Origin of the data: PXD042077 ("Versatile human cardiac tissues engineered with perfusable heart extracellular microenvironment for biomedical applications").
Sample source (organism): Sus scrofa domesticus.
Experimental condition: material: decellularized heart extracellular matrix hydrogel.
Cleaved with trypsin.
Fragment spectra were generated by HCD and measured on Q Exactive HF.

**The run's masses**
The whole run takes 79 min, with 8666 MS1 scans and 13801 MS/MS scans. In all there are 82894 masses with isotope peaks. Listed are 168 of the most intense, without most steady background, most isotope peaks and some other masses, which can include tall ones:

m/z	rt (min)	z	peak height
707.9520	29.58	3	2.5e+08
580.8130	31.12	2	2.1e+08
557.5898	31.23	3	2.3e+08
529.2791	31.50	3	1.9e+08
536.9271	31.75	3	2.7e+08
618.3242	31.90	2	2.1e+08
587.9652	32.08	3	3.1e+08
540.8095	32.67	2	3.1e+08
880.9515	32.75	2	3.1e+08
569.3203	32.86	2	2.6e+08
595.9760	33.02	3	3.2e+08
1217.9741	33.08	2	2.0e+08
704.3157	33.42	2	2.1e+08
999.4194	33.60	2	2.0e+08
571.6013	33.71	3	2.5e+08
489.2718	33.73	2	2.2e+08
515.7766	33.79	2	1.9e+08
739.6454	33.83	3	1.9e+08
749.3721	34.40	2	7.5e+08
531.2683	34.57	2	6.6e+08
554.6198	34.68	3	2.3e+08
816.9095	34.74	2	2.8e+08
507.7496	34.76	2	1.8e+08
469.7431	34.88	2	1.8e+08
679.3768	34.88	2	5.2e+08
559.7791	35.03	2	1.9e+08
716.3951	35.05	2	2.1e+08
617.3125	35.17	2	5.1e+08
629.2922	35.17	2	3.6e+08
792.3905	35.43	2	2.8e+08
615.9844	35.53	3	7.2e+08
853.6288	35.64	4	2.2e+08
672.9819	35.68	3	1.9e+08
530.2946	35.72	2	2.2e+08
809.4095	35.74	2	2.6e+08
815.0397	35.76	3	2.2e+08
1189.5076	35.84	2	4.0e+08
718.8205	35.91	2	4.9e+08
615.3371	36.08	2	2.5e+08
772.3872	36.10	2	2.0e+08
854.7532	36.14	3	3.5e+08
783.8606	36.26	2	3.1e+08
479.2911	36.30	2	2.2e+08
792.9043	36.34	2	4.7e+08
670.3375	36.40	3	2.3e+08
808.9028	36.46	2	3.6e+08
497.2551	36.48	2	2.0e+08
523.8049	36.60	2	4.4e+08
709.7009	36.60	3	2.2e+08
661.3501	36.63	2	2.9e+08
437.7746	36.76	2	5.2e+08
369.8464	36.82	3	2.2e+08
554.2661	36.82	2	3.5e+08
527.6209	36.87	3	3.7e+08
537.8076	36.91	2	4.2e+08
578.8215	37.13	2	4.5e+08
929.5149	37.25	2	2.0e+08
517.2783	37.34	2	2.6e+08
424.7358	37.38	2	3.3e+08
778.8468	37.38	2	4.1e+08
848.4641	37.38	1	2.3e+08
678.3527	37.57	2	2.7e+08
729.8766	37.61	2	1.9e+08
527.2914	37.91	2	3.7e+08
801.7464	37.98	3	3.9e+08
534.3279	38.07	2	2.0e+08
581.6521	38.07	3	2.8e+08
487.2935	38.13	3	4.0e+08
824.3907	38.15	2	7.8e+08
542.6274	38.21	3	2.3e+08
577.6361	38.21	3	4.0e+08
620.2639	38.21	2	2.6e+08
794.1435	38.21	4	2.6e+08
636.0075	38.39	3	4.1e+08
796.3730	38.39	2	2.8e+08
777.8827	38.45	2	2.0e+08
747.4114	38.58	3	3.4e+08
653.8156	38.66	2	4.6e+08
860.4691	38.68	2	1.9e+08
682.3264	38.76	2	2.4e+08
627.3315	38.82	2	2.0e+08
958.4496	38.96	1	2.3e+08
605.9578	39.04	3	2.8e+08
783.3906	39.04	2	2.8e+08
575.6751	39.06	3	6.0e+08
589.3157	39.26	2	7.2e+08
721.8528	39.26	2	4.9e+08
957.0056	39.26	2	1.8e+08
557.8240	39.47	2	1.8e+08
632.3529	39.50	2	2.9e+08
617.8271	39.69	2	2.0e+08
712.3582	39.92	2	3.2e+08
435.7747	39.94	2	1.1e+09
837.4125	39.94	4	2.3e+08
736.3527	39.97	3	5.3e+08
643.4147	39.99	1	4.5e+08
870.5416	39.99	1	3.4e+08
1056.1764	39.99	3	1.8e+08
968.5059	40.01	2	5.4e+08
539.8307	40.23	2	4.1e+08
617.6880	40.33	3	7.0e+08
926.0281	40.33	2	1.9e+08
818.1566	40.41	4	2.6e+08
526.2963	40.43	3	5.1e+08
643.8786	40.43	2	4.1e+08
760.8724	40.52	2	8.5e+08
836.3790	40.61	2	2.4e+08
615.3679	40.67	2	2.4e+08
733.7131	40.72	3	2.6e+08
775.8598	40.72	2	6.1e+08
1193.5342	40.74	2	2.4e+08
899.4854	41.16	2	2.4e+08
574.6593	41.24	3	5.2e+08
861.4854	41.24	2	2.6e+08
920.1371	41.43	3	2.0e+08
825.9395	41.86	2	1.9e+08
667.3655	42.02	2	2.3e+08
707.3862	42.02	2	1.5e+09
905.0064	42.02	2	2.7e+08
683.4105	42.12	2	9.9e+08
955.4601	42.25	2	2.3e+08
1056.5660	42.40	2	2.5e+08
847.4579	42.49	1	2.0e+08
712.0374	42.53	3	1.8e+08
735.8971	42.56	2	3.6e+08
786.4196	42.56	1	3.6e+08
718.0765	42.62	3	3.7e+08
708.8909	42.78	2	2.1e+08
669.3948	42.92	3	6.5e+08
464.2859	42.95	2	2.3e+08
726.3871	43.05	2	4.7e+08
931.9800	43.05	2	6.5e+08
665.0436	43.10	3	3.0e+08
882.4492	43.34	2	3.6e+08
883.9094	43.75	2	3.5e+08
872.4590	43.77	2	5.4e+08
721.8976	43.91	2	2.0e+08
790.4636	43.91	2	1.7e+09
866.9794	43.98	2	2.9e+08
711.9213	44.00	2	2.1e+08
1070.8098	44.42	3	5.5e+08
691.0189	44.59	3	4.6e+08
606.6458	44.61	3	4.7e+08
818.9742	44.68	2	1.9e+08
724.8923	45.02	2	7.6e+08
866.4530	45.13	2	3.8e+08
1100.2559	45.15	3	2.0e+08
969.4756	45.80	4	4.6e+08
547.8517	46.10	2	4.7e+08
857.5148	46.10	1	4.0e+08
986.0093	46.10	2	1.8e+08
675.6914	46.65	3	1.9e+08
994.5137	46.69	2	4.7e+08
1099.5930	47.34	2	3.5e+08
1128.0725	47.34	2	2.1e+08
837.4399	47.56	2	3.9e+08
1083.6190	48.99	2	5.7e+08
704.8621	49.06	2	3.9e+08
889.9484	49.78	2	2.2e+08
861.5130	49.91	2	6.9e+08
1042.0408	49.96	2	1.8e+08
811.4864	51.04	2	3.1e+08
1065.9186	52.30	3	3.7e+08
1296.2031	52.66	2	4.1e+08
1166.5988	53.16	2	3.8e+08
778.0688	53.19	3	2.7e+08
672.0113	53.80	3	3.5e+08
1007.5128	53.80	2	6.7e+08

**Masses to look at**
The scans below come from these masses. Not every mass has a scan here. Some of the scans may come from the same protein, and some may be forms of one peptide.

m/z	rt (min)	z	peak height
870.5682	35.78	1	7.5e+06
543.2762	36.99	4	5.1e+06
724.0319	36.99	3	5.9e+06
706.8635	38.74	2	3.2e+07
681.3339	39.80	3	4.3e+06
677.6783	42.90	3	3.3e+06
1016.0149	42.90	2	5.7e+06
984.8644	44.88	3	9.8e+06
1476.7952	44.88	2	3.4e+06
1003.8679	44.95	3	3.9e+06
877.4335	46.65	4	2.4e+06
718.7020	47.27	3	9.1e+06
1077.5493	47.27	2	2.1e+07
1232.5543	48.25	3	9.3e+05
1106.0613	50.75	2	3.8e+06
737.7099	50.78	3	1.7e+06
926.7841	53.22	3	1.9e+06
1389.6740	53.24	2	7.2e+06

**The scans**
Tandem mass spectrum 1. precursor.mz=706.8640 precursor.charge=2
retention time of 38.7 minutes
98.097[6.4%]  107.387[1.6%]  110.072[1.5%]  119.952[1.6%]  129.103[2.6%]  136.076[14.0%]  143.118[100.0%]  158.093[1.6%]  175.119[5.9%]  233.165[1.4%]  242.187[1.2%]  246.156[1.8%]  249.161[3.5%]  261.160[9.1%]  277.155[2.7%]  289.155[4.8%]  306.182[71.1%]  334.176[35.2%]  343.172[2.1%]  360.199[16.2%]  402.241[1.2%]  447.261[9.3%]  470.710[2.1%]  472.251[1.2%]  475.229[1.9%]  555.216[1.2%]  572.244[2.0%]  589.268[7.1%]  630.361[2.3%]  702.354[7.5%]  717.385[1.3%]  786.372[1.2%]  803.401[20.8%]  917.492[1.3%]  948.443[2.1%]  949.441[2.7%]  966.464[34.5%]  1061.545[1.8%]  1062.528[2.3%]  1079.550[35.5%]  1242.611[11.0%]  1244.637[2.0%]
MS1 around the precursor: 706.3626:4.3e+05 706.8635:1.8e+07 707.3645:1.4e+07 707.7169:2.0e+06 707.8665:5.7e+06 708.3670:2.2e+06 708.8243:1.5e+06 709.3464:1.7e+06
Explained peaks: none made
Best hit: no reliable match

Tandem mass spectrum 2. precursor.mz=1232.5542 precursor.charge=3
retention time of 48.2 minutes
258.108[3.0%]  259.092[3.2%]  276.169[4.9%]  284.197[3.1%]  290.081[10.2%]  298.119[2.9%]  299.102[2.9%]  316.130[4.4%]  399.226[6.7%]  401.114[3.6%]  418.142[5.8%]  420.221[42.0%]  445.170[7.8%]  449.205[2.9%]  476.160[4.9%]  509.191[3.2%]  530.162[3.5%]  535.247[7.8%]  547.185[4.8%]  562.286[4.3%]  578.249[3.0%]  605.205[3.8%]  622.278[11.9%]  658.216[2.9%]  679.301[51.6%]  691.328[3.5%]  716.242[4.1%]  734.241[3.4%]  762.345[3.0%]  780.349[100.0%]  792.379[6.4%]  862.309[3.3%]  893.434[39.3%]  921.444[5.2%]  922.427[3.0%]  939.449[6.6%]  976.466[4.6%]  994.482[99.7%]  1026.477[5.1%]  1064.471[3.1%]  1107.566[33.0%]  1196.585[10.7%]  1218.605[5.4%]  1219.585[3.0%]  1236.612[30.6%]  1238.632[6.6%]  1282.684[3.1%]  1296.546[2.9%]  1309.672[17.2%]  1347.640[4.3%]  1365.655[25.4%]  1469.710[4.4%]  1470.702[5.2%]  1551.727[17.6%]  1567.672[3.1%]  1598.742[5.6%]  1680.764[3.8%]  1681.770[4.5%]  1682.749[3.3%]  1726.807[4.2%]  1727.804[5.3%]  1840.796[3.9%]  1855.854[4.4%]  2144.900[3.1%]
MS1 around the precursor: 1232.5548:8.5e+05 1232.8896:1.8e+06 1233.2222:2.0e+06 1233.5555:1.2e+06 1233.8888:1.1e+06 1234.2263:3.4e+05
Explained peaks: y2 276.17, y4 420.22, y5 535.25, y6 622.28, y7 679.30, y8 780.35, y9 893.43, y10 994.48, y11 1107.57, y12 1236.61, y13 1365.66, y14 1551.73, y15 1680.76, y16 1840.80, y26++ 1567.67, b3 284.20, b4 399.23, b5 562.29, b6 691.33, b7 792.38, b8 939.45, b10 1196.59, b11 1309.67, b12 1469.71, b13 1598.74, b14 1726.81, b15 1855.85, b17 2144.90, y8-H2O 762.35, y10-H2O 976.47, y12-H2O 1218.61, y12-NH3 1219.59, y13-H2O 1347.64, b8-H2O 921.44, internal EQ 258.11, internal EE 259.09, internal C(+57.02)E 290.08, internal EW-H2O 298.12, internal EW 316.13, internal C(+57.02)EQ 418.14, internal EWE 445.17, internal C(+57.02)EW 476.16, internal DYET 509.19, internal C(+57.02)EQE 547.19, internal EC(+57.02)EW 605.21, b12 M+1 1470.70, y15 M+1 1681.77, b14 M+1 1727.80
Best hit: GLIDYETFKELC(+57.02)EQEC(+57.02)EWEEITITGSDGSTR 0.99

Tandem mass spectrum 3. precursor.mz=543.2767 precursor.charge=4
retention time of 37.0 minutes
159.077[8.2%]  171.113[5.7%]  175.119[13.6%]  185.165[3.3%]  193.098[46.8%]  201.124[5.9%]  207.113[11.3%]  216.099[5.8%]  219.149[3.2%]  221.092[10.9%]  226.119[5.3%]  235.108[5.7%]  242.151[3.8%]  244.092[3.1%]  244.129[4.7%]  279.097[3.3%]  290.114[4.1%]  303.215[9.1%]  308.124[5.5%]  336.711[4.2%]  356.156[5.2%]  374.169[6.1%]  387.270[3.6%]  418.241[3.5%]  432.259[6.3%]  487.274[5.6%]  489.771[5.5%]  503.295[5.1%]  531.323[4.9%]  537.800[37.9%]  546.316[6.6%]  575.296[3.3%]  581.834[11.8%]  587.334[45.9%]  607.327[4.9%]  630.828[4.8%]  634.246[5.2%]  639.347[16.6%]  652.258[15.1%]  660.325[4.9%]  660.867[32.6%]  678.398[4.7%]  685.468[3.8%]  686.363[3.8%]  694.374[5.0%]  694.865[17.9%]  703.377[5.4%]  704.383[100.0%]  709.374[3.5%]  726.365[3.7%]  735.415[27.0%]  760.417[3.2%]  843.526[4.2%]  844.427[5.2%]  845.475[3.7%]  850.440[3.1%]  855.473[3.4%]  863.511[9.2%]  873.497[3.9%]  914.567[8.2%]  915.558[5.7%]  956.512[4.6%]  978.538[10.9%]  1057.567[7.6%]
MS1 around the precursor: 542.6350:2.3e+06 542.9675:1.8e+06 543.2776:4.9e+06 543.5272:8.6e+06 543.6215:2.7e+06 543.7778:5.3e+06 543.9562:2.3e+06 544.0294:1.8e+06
Explained peaks: y2 303.22, y3 418.24, y4 531.32, y5 678.40, y6 735.42, y7 863.51, y7++ 432.26, y8 978.54, y8++ 489.77, y9++ 546.32, y10++ 581.83, y11++ 639.35, y12++ 703.38, b2 159.08, b4 374.17, b6 652.26, y9-NH3++ 537.80, y11-NH3++ 630.83, y12-H2O++ 694.37, y12-NH3++ 694.87, b4-H2O 356.16, b6-H2O 634.25
Best hit: TGSQYDIQDAIDKGFIDRK 0.99

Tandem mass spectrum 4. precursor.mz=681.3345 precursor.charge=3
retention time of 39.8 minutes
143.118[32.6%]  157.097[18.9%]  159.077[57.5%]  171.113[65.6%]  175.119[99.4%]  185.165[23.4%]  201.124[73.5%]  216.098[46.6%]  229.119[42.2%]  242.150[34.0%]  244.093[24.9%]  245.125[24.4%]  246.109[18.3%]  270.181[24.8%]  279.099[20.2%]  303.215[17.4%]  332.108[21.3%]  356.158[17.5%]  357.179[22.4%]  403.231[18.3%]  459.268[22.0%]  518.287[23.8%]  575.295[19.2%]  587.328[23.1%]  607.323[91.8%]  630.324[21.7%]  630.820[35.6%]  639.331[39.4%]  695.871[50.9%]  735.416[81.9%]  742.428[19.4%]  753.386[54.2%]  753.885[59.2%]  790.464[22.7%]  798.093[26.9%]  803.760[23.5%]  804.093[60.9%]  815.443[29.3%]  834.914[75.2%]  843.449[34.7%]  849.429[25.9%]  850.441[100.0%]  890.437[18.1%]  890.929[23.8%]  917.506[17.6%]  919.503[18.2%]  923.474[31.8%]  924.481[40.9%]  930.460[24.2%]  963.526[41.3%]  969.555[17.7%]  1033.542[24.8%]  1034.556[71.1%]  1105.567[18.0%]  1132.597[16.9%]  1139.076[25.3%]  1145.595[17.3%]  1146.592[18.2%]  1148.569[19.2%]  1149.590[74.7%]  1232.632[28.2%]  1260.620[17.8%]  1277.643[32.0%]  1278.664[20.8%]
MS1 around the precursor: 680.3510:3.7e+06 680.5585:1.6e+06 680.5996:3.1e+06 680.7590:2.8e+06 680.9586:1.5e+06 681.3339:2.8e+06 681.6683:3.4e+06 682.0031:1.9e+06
Compared with scan 3, this peptide measures about 128.10 Da lighter. Recurring here: scan 3's b2. Shifted by that mass: scan 3's y2 to 175.12 (y1 here), y4 to 403.23 (y3 here), y6 to 607.32 (y5 here), y7 to 735.42 (y6 here), y8 to 850.44 (y7 here).
Explained peaks: y1 175.12, y3 403.23, y5 607.32, y6 735.42, y7 850.44, y8 963.53, y9 1034.56, y10 1149.59, y10++ 575.30, y11 1277.64, y11++ 639.33, y12++ 695.87, y13++ 753.39, y14++ 834.91, b2 159.08, b3 246.11, y11-NH3 1260.62, y11-H2O++ 630.32, y11-NH3++ 630.82, y15-NH3++ 890.44, b4-H2O 356.16, internal DI-CO 201.12, internal SQ 216.10, internal DI 229.12, internal IQ 242.15, internal QD 244.09, internal YD 279.10, internal DIQ 357.18, y13++ M+1 753.89
Best hit: TGSQYDIQDAIDKGFIDR 0.99
Likely also present: VAVIQFSEDPRVEFLLNAHSSKDEVQNAVR [z=5] - b2 171.11, b3 270.18, y4 459.27, y5 587.33, y7 815.44, y8 930.46, y10 1145.60, y11 1232.63

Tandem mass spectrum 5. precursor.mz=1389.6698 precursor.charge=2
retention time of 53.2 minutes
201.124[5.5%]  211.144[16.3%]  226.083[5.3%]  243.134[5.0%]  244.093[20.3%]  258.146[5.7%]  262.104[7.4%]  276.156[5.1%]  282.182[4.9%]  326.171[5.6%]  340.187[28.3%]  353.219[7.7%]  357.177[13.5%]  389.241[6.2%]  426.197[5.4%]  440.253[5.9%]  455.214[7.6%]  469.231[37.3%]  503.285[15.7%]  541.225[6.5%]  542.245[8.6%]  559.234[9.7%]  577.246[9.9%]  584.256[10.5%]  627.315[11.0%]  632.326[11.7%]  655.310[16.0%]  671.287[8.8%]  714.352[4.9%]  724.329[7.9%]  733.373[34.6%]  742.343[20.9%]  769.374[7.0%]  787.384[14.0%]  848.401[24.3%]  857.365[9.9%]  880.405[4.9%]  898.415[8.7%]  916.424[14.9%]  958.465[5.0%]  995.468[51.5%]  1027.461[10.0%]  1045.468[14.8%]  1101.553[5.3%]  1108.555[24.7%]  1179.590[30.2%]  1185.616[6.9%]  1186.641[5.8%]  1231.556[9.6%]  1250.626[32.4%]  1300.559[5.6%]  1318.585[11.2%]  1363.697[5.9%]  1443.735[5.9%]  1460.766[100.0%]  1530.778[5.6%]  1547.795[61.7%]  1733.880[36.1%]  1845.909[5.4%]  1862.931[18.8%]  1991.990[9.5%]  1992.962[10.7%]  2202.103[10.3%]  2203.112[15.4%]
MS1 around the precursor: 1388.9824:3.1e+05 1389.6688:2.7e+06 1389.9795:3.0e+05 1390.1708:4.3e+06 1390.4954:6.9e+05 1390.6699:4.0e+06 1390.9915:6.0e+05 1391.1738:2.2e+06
Explained peaks: y2 276.16, y3 389.24, y4 503.29, y5 632.33, y6 733.37, y7 848.40, y8 995.47, y9 1108.56, y10 1179.59, y11 1250.63, y13 1460.77, y14 1547.80, y15 1733.88, y16 1862.93, y19 2202.10, y19++ 1101.55, b3 262.10, b6 577.25, b8 787.38, b9 916.42, b10 1045.47, b11 1231.56, b12 1318.59, y2-H2O 258.15, y13-NH3 1443.74, y14-NH3 1530.78, y16-NH3 1845.91, b3-H2O 244.09, b4-H2O 357.18, b6-H2O 559.23, b8-H2O 769.37, b9-H2O 898.42, b10-H2O 1027.46, b12-H2O 1300.56, internal SL 201.12, internal PL 211.14, internal LE 243.13, internal PIA 282.18, internal DPL 326.17, internal PLE 340.19, internal PIAA 353.22, internal DPLE 455.21, internal PLEE 469.23, internal PLEEW 655.31, internal PLEEWS 742.34, y19 M+1 2203.11
Best hit: SSSLSDPLEEWSPIAAIFDTENLEK 0.99

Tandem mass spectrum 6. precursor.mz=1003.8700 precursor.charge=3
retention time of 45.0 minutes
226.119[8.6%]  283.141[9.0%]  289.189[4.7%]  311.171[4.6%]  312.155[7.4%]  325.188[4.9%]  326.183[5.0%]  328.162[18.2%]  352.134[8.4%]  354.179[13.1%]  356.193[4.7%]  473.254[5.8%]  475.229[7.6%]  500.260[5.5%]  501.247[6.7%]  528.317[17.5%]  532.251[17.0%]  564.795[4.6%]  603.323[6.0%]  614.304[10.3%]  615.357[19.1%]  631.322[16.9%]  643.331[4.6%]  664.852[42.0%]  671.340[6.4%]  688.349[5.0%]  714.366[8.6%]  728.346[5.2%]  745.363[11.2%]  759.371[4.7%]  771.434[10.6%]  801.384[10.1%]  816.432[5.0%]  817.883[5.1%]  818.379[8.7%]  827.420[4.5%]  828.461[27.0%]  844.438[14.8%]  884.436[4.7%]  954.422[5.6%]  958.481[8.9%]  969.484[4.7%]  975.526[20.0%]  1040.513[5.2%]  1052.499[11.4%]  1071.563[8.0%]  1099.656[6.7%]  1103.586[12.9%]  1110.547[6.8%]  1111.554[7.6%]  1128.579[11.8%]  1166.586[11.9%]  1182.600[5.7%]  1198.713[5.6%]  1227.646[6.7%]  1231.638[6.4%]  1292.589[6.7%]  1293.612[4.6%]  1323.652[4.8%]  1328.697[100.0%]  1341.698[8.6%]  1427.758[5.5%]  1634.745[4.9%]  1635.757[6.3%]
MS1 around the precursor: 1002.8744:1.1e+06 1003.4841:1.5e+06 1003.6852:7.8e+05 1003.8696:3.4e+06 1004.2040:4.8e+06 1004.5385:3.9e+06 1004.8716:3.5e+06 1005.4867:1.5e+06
Explained peaks: y3 289.19, y6 528.32, y7 615.36, y9 771.43, y10 828.46, y11 975.53, y13 1103.59, y15 1231.64, y16 1328.70, y16++ 664.85, y17 1427.76, b3 328.16, b4 475.23, b5 532.25, b6 631.32, b7 688.35, b8 745.36, b9 844.44, b11 958.48, b12 1071.56, b13 1128.58, b14 1227.65, b16 1341.70, b6-NH3 614.30, b8-NH3 728.35, b9-NH3 827.42, b10-NH3 884.44, b13-NH3 1111.55, a6 603.32, a9 816.43, internal PGA 226.12, internal PGAG 283.14, internal PAAA 311.17, internal GAVP 325.19, internal PGAGA 354.18, internal PGAGAF 501.25
Best hit: (+57.02)-AAQFGVGGVGGLGVGGLGAVPGAGAFGGVSPAAAAK 0.70

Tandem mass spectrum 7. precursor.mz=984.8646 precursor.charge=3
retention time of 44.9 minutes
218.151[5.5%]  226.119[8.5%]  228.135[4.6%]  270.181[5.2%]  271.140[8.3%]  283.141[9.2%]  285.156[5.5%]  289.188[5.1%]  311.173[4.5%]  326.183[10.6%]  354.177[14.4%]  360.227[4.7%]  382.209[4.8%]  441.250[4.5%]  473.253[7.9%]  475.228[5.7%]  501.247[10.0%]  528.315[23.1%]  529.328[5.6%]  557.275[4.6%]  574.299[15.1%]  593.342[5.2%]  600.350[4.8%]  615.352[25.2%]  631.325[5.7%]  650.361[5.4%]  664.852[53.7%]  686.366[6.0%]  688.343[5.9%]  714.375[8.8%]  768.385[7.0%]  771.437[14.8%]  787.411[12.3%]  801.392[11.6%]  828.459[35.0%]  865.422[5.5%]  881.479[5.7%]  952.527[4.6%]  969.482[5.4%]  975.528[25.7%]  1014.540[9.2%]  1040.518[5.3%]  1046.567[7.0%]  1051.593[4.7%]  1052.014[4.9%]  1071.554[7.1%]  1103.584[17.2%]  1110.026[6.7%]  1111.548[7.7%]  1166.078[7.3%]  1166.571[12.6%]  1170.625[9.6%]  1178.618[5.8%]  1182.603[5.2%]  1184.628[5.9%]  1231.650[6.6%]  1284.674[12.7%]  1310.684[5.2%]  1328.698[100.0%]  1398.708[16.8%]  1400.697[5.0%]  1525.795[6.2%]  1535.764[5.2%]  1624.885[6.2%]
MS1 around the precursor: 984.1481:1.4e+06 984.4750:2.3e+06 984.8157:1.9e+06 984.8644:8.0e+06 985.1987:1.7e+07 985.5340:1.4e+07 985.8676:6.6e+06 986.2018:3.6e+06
Explained peaks: y2 218.15, y3 289.19, y4 360.23, y6 528.32, y7 615.35, y9 771.44, y10 828.46, y11 975.53, y12 1046.57, y13 1103.58, y15 1231.65, y16 1328.70, y16++ 664.85, b3 271.14, b5 475.23, b6 574.30, b7 631.33, b8 688.34, b9 787.41, b12 1014.54, b13 1071.55, b14 1170.63, b16 1284.67, b20 1624.89, y16-H2O 1310.68, b6-NH3 557.28, internal PGA 226.12, internal GGL 228.14, internal LGV 270.18, internal PGAG 283.14, internal GGLG 285.16, internal PAAA 311.17, internal PGAGA 354.18, internal PAAAA 382.21, internal PGAGAF 501.25
Best hit: AAQFGVGGVGGLGVGGLGAVPGAGAFGGVSPAAAAK 0.99

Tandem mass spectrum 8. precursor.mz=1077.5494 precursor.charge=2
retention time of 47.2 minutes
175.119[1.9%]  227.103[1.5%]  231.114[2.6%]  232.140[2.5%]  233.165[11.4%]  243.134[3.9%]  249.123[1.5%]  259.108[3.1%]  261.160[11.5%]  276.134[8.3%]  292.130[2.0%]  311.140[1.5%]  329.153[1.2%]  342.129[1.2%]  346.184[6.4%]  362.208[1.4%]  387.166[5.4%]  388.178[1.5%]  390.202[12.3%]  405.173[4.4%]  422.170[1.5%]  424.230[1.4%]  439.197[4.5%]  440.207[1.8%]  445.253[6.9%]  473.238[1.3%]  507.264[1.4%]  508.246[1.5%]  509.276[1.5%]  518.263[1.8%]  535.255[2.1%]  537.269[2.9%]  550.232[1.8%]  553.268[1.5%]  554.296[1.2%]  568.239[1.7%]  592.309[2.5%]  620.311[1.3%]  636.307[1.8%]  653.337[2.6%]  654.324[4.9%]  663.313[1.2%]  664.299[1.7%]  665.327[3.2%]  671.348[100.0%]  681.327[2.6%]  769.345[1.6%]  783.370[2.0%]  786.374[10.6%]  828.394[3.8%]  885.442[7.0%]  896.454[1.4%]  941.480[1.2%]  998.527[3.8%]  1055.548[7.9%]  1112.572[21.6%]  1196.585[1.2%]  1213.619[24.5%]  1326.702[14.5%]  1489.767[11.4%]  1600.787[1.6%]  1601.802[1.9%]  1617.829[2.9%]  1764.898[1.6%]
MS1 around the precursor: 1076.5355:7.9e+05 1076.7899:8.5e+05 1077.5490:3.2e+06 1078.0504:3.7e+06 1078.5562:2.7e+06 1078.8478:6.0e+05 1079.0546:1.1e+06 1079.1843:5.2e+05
Explained peaks: y1 175.12, y2 232.14, y3 346.18, y4 445.25, y6 671.35, y7 786.37, y8 885.44, y9 998.53, y10 1055.55, y11 1112.57, y12 1213.62, y13 1326.70, y14 1489.77, y15 1617.83, y16 1764.90, b2 261.16, b3 390.20, b4 537.27, b5 665.33, b6 828.39, b7 941.48, y6-H2O 653.34, y6-NH3 654.32, y7-NH3 769.35, y12-NH3 1196.59, y15-NH3 1600.79, a2 233.17, a3 362.21, a4 509.28, internal PE 227.10, internal LE 243.13, internal FQ 276.13, internal QY 292.13, internal DPE 342.13, internal FQY 439.20, internal LEFQ 518.26, internal EFQY 568.24, y15-NH3 M+1 1601.80
Best hit: FLEFQYLTGGLVDPEVNGR 0.99

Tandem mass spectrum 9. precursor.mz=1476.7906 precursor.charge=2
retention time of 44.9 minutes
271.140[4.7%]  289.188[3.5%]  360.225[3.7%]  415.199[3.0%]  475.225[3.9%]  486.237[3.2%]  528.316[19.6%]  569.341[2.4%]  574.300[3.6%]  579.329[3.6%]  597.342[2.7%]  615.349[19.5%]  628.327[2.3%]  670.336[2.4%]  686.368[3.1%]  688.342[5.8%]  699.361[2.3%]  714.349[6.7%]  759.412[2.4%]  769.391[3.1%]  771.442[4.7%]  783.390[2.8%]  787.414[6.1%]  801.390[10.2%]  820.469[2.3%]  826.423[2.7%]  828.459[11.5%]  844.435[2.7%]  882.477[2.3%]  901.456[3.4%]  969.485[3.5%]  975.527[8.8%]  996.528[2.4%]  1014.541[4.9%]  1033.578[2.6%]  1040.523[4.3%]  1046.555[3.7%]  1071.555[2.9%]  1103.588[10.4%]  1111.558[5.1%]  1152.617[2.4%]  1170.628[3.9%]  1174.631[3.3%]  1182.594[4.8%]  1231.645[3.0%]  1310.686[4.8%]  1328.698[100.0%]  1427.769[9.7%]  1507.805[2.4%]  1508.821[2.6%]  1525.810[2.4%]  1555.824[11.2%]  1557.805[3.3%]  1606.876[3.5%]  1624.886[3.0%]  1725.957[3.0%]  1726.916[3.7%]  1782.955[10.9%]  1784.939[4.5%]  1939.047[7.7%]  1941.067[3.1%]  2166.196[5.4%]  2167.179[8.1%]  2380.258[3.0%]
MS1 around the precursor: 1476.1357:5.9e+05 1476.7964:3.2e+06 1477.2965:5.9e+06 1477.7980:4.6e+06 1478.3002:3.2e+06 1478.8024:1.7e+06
The same neutral mass as scan 7, in a different charge state and at about the same time. Shared peaks include that scan's y7, y9, y10, y11, y12, y13, y15 and y16.
Explained peaks: y3 289.19, y4 360.23, y6 528.32, y7 615.35, y9 771.44, y10 828.46, y11 975.53, y12 1046.56, y13 1103.59, y14 1174.63, y15 1231.65, y16 1328.70, y17 1427.77, y19 1555.82, y22 1782.96, y24 1939.05, b3 271.14, b6 574.30, b8 688.34, b9 787.41, b10 844.44, b11 901.46, b12 1014.54, b13 1071.56, b14 1170.63, b19 1525.81, b20 1624.89, y7-H2O 597.34, y16-H2O 1310.69, b8-H2O 670.34, b10-H2O 826.42, b12-H2O 996.53, b14-H2O 1152.62, b19-H2O 1507.81, b20-H2O 1606.88, a9 759.41, b19-H2O M+1 1508.82
Best hit: AAQFGVGGVGGLGVGGLGAVPGAGAFGGVSPAAAAK 0.99

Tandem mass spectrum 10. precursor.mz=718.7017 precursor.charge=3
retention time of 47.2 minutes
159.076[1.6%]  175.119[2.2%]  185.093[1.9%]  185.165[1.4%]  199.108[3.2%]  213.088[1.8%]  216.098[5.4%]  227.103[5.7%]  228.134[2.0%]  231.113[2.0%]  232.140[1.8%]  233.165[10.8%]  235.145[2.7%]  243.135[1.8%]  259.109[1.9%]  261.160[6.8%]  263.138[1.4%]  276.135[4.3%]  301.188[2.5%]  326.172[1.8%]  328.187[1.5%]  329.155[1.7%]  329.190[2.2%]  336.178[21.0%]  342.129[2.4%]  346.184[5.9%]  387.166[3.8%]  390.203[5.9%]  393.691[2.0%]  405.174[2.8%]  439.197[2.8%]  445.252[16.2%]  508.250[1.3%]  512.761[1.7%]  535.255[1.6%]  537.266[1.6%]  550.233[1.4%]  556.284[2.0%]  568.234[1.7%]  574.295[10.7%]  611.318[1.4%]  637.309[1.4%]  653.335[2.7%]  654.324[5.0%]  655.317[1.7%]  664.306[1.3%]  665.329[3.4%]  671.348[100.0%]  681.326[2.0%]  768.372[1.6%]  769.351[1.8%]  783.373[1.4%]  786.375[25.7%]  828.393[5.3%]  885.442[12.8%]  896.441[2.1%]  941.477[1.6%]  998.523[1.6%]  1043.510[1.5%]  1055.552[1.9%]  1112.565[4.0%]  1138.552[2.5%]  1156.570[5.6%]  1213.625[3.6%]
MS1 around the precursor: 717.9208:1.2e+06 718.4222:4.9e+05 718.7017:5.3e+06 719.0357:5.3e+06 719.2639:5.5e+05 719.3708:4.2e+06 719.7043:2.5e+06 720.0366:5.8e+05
The same neutral mass as scan 8, at another charge and at about the same time. Shared peaks include that scan's y4, y6, y7, y8, y9, y10, y11 and y12.
Explained peaks: y1 175.12, y2 232.14, y3 346.18, y4 445.25, y5 574.30, y6 671.35, y6++ 336.18, y7 786.38, y7++ 393.69, y8 885.44, y9 998.52, y10 1055.55, y11 1112.57, y12 1213.63, b2 261.16, b3 390.20, b4 537.27, b5 665.33, b6 828.39, b7 941.48, b10 1156.57, y3-NH3 329.16, y5-H2O 556.28, y6-H2O 653.34, y6-NH3 654.32, y7-H2O 768.37, y7-NH3 769.35, b10-H2O 1138.55, a2 233.17, internal TG 159.08, internal DP-CO 185.09, internal PE-CO 199.11, internal DP 213.09, internal TGG 216.10, internal PE 227.10, internal GGL 228.13, internal LE 243.14, internal FQ 276.14, internal PEV 326.17, internal LVD 328.19, internal DPE 342.13, internal EFQ-H2O 387.17, internal EFQ 405.17, internal FQY 439.20
Best hit: FLEFQYLTGGLVDPEVNGR 0.99

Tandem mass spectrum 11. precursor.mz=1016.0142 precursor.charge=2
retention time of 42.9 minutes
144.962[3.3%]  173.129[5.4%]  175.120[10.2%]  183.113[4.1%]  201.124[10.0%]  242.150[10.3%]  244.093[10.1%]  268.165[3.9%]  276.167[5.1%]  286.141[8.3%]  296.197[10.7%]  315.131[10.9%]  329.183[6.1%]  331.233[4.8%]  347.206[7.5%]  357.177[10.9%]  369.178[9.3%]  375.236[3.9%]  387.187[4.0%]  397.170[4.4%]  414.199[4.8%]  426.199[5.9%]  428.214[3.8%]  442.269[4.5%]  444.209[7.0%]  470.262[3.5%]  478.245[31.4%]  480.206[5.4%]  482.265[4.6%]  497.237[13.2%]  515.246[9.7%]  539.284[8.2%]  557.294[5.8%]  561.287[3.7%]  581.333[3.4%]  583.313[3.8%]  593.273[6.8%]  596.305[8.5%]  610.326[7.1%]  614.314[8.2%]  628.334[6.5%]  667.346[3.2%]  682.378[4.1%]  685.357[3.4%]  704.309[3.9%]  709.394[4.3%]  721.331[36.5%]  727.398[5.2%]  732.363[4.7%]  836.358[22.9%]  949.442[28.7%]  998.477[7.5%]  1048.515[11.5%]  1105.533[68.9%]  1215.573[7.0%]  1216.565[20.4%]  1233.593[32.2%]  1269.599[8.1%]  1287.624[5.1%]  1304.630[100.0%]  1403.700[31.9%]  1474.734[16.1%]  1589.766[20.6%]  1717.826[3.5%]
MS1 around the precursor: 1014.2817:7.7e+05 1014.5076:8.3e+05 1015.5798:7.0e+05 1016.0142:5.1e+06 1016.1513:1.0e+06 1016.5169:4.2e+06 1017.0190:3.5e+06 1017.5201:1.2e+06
Explained peaks: y1 175.12, y2 276.17, y3 347.21, y4 478.25, y5 593.27, y6 721.33, y7 836.36, y8 949.44, y9 1048.52, y10 1105.53, y11 1233.59, y12 1304.63, y13 1403.70, y14 1474.73, y15 1589.77, y16 1717.83, b2 201.12, b4 442.27, b5 557.29, b6 628.33, b7 727.40, y6-NH3 704.31, y11-H2O 1215.57, y11-NH3 1216.57, b2-H2O 183.11, b3-H2O 296.20, b5-H2O 539.28, b6-H2O 610.33, b7-H2O 709.39, a2 173.13, internal LQ 242.15, internal QD 244.09, internal DAV 286.14, internal QDA 315.13, internal SLQ 329.18, internal LQD 357.18, internal QDAV 414.20, internal LQDA 428.21, internal SLQD 444.21
Best hit: LSLQDAVAQGVIDQDMATR 0.99

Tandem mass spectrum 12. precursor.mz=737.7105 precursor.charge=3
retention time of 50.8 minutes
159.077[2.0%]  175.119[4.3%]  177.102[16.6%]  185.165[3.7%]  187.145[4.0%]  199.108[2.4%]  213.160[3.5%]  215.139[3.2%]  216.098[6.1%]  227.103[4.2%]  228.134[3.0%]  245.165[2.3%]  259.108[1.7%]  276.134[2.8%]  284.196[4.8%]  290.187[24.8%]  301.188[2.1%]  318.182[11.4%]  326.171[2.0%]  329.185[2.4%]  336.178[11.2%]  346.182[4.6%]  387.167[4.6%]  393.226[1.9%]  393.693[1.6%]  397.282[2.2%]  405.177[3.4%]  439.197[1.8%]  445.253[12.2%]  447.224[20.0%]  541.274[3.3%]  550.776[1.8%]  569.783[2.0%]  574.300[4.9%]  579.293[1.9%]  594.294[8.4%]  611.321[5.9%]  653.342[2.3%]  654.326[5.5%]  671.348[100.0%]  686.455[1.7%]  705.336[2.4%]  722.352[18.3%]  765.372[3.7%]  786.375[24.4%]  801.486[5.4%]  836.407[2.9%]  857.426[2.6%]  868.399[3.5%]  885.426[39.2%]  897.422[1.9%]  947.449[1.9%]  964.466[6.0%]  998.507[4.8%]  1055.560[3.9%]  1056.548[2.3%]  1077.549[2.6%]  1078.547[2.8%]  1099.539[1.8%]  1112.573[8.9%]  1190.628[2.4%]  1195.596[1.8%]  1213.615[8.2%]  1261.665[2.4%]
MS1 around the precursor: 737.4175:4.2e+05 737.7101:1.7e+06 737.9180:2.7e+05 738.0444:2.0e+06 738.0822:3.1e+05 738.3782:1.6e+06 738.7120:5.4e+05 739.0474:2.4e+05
Against scan 8, this peptide measures about 57.03 Da heavier. The peaks in common include scan 8's y1, y3, y4, y6, y7, y10, y11 and y12. Shifted by that mass: scan 8's b2 to 318.18, b3 to 447.22, b4 to 594.29, b5 to 722.35, b6 to 885.43.
Explained peaks: y1 175.12, y3 346.18, y4 445.25, y5 574.30, y6 671.35, y6++ 336.18, y7 786.38, y7++ 393.69, y10 1055.56, y11 1112.57, y12 1213.62, b2 318.18, b3 447.22, b4 594.29, b5 722.35, b6 885.43, b7 998.51, b8 1099.54, y6-H2O 653.34, y6-NH3 654.33, b6-NH3 868.40, a1 177.10, a2 290.19, a6 857.43, internal TG 159.08, internal LV-CO 185.17, internal LT-CO 187.15, internal PE-CO 199.11, internal LV 213.16, internal LT 215.14, internal TGG 216.10, internal PE 227.10, internal GGL 228.13, internal FQ 276.13, internal PEV 326.17, internal LTGG 329.19, internal EFQ-H2O 387.17, internal EFQ 405.18, internal FQY 439.20
Best hit: (+57.02)-FLEFQYLTGGLVDPEVNGR 0.75

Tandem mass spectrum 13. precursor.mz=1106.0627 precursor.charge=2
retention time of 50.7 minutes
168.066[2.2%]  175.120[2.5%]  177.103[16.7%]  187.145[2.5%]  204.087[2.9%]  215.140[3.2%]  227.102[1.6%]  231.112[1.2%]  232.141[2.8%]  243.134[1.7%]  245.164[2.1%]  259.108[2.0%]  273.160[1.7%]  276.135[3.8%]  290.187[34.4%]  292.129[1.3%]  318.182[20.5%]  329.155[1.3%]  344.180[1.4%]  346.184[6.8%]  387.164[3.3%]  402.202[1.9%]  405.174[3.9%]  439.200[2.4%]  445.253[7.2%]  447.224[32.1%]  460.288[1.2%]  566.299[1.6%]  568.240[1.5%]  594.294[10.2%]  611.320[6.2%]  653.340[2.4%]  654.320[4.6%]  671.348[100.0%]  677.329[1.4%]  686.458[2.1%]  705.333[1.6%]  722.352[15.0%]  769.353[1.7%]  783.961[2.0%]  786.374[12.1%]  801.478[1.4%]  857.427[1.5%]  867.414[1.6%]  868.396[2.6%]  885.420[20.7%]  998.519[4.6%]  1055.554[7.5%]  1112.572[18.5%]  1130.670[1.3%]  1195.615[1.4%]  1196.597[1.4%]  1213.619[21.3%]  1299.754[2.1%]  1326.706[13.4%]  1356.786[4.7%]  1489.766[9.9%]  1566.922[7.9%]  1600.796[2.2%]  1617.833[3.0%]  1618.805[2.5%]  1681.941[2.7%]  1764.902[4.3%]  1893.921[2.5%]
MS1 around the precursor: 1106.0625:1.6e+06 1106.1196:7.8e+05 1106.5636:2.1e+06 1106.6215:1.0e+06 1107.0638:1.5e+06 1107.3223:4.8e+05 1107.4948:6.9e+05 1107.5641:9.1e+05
Against scan 8, this peptide measures about 57.03 Da heavier. The peaks in common include that scan's y7, y10, y11, y12, y13, y14, y15 and y16. Moved by the same mass: scan 8's b2 to 318.18, b3 to 447.22, b4 to 594.29, b5 to 722.35, b6 to 885.42.
Explained peaks: y1 175.12, y2 232.14, y3 346.18, y4 445.25, y6 671.35, y7 786.37, y10 1055.55, y11 1112.57, y12 1213.62, y13 1326.71, y14 1489.77, y15 1617.83, y16 1764.90, b2 318.18, b3 447.22, b4 594.29, b5 722.35, b6 885.42, y3-NH3 329.16, y6-H2O 653.34, y6-NH3 654.32, y7-NH3 769.35, y12-H2O 1195.62, y12-NH3 1196.60, y15-NH3 1600.80, b6-NH3 868.40, a1 177.10, a2 290.19, a4 566.30, a6 857.43, internal LT-CO 187.15, internal LT 215.14, internal PE 227.10, internal LE 243.13, internal FQ 276.14, internal QY 292.13, internal FQY 439.20, internal EFQY 568.24
Best hit: (+57.02)-FLEFQYLTGGLVDPEVNGR 0.70

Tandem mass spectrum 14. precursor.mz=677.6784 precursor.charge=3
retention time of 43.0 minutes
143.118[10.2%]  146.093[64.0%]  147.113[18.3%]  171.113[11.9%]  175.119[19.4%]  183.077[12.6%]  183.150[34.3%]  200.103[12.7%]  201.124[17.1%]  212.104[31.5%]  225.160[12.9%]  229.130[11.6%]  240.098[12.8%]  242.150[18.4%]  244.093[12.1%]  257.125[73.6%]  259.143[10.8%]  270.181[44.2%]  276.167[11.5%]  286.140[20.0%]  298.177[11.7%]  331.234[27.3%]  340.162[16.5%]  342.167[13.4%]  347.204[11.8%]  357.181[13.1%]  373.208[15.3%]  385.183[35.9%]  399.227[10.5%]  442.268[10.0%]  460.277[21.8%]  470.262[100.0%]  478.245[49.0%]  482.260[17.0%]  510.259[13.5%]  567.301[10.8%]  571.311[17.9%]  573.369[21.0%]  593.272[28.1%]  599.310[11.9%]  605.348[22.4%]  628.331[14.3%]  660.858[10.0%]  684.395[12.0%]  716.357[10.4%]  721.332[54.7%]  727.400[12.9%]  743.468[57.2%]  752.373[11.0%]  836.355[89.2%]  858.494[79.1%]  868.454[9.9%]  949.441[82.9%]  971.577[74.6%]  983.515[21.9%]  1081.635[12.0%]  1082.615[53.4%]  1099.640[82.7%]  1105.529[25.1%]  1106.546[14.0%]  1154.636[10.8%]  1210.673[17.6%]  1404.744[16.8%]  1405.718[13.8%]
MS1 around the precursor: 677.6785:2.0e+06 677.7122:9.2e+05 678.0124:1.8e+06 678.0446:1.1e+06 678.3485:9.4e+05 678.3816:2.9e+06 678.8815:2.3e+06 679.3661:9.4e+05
Same neutral mass as scan 11, in a different charge state and at about the same time. Recurring here: that scan's y2, y3, y4, y5, y6, y7, y8 and y10.
Explained peaks: y1 175.12, y2 276.17, y3 347.20, y4 478.25, y5 593.27, y6 721.33, y7 836.36, y8 949.44, y10 1105.53, b2 201.12, b4 442.27, b6 628.33, b7 727.40, b10 983.52, y2-NH3 259.14, internal AVA 242.15, internal AQG 257.13, internal GVI 270.18, internal DAV 286.14
Best hit: LSLQDAVAQGVIDQDMATR 0.99

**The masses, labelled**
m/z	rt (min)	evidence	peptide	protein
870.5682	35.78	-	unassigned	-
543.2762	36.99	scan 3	TGSQYDIQDAIDKGFIDRK	DSP
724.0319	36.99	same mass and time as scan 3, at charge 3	TGSQYDIQDAIDKGFIDRK	DSP
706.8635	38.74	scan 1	unassigned	-
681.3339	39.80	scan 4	TGSQYDIQDAIDKGFIDR	DSP
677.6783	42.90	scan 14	LSLQDAVAQGVIDQDMATR	DSP
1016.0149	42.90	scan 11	LSLQDAVAQGVIDQDMATR	DSP
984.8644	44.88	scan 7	AAQFGVGGVGGLGVGGLGAVPGAGAFGGVSPAAAAK	Elastin (A0A480N1Y7)
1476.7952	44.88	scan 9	AAQFGVGGVGGLGVGGLGAVPGAGAFGGVSPAAAAK	Elastin (A0A480N1Y7)
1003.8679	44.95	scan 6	(+57.02)-AAQFGVGGVGGLGVGGLGAVPGAGAFGGVSPAAAAK (uncertain)	Elastin (A0A480N1Y7), if the peptide is right
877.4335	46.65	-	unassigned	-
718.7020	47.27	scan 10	FLEFQYLTGGLVDPEVNGR	DSP
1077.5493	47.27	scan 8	FLEFQYLTGGLVDPEVNGR	DSP
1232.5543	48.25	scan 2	GLIDYETFKELC(+57.02)EQEC(+57.02)EWEEITITGSDGSTR	DSP
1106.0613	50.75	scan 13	(+57.02)-FLEFQYLTGGLVDPEVNGR (uncertain)	DSP, if the peptide is right
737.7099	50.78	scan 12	(+57.02)-FLEFQYLTGGLVDPEVNGR (uncertain)	DSP, if the peptide is right
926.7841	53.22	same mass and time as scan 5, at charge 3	SSSLSDPLEEWSPIAAIFDTENLEK	DSP
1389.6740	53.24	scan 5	SSSLSDPLEEWSPIAAIFDTENLEK	DSP

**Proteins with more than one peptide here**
- Scans 2, 3, 4, 5, 8, 10, 11 and 14: 6 peptides of Desmoplakin (DSP, A0A8D1A3U5). These scans cover residues 2495-2525, 2533-2551, 2618-2642, 2681-2699 and 2738-2756 of its 2883 residues. Scans 12 and 13 may belong here too.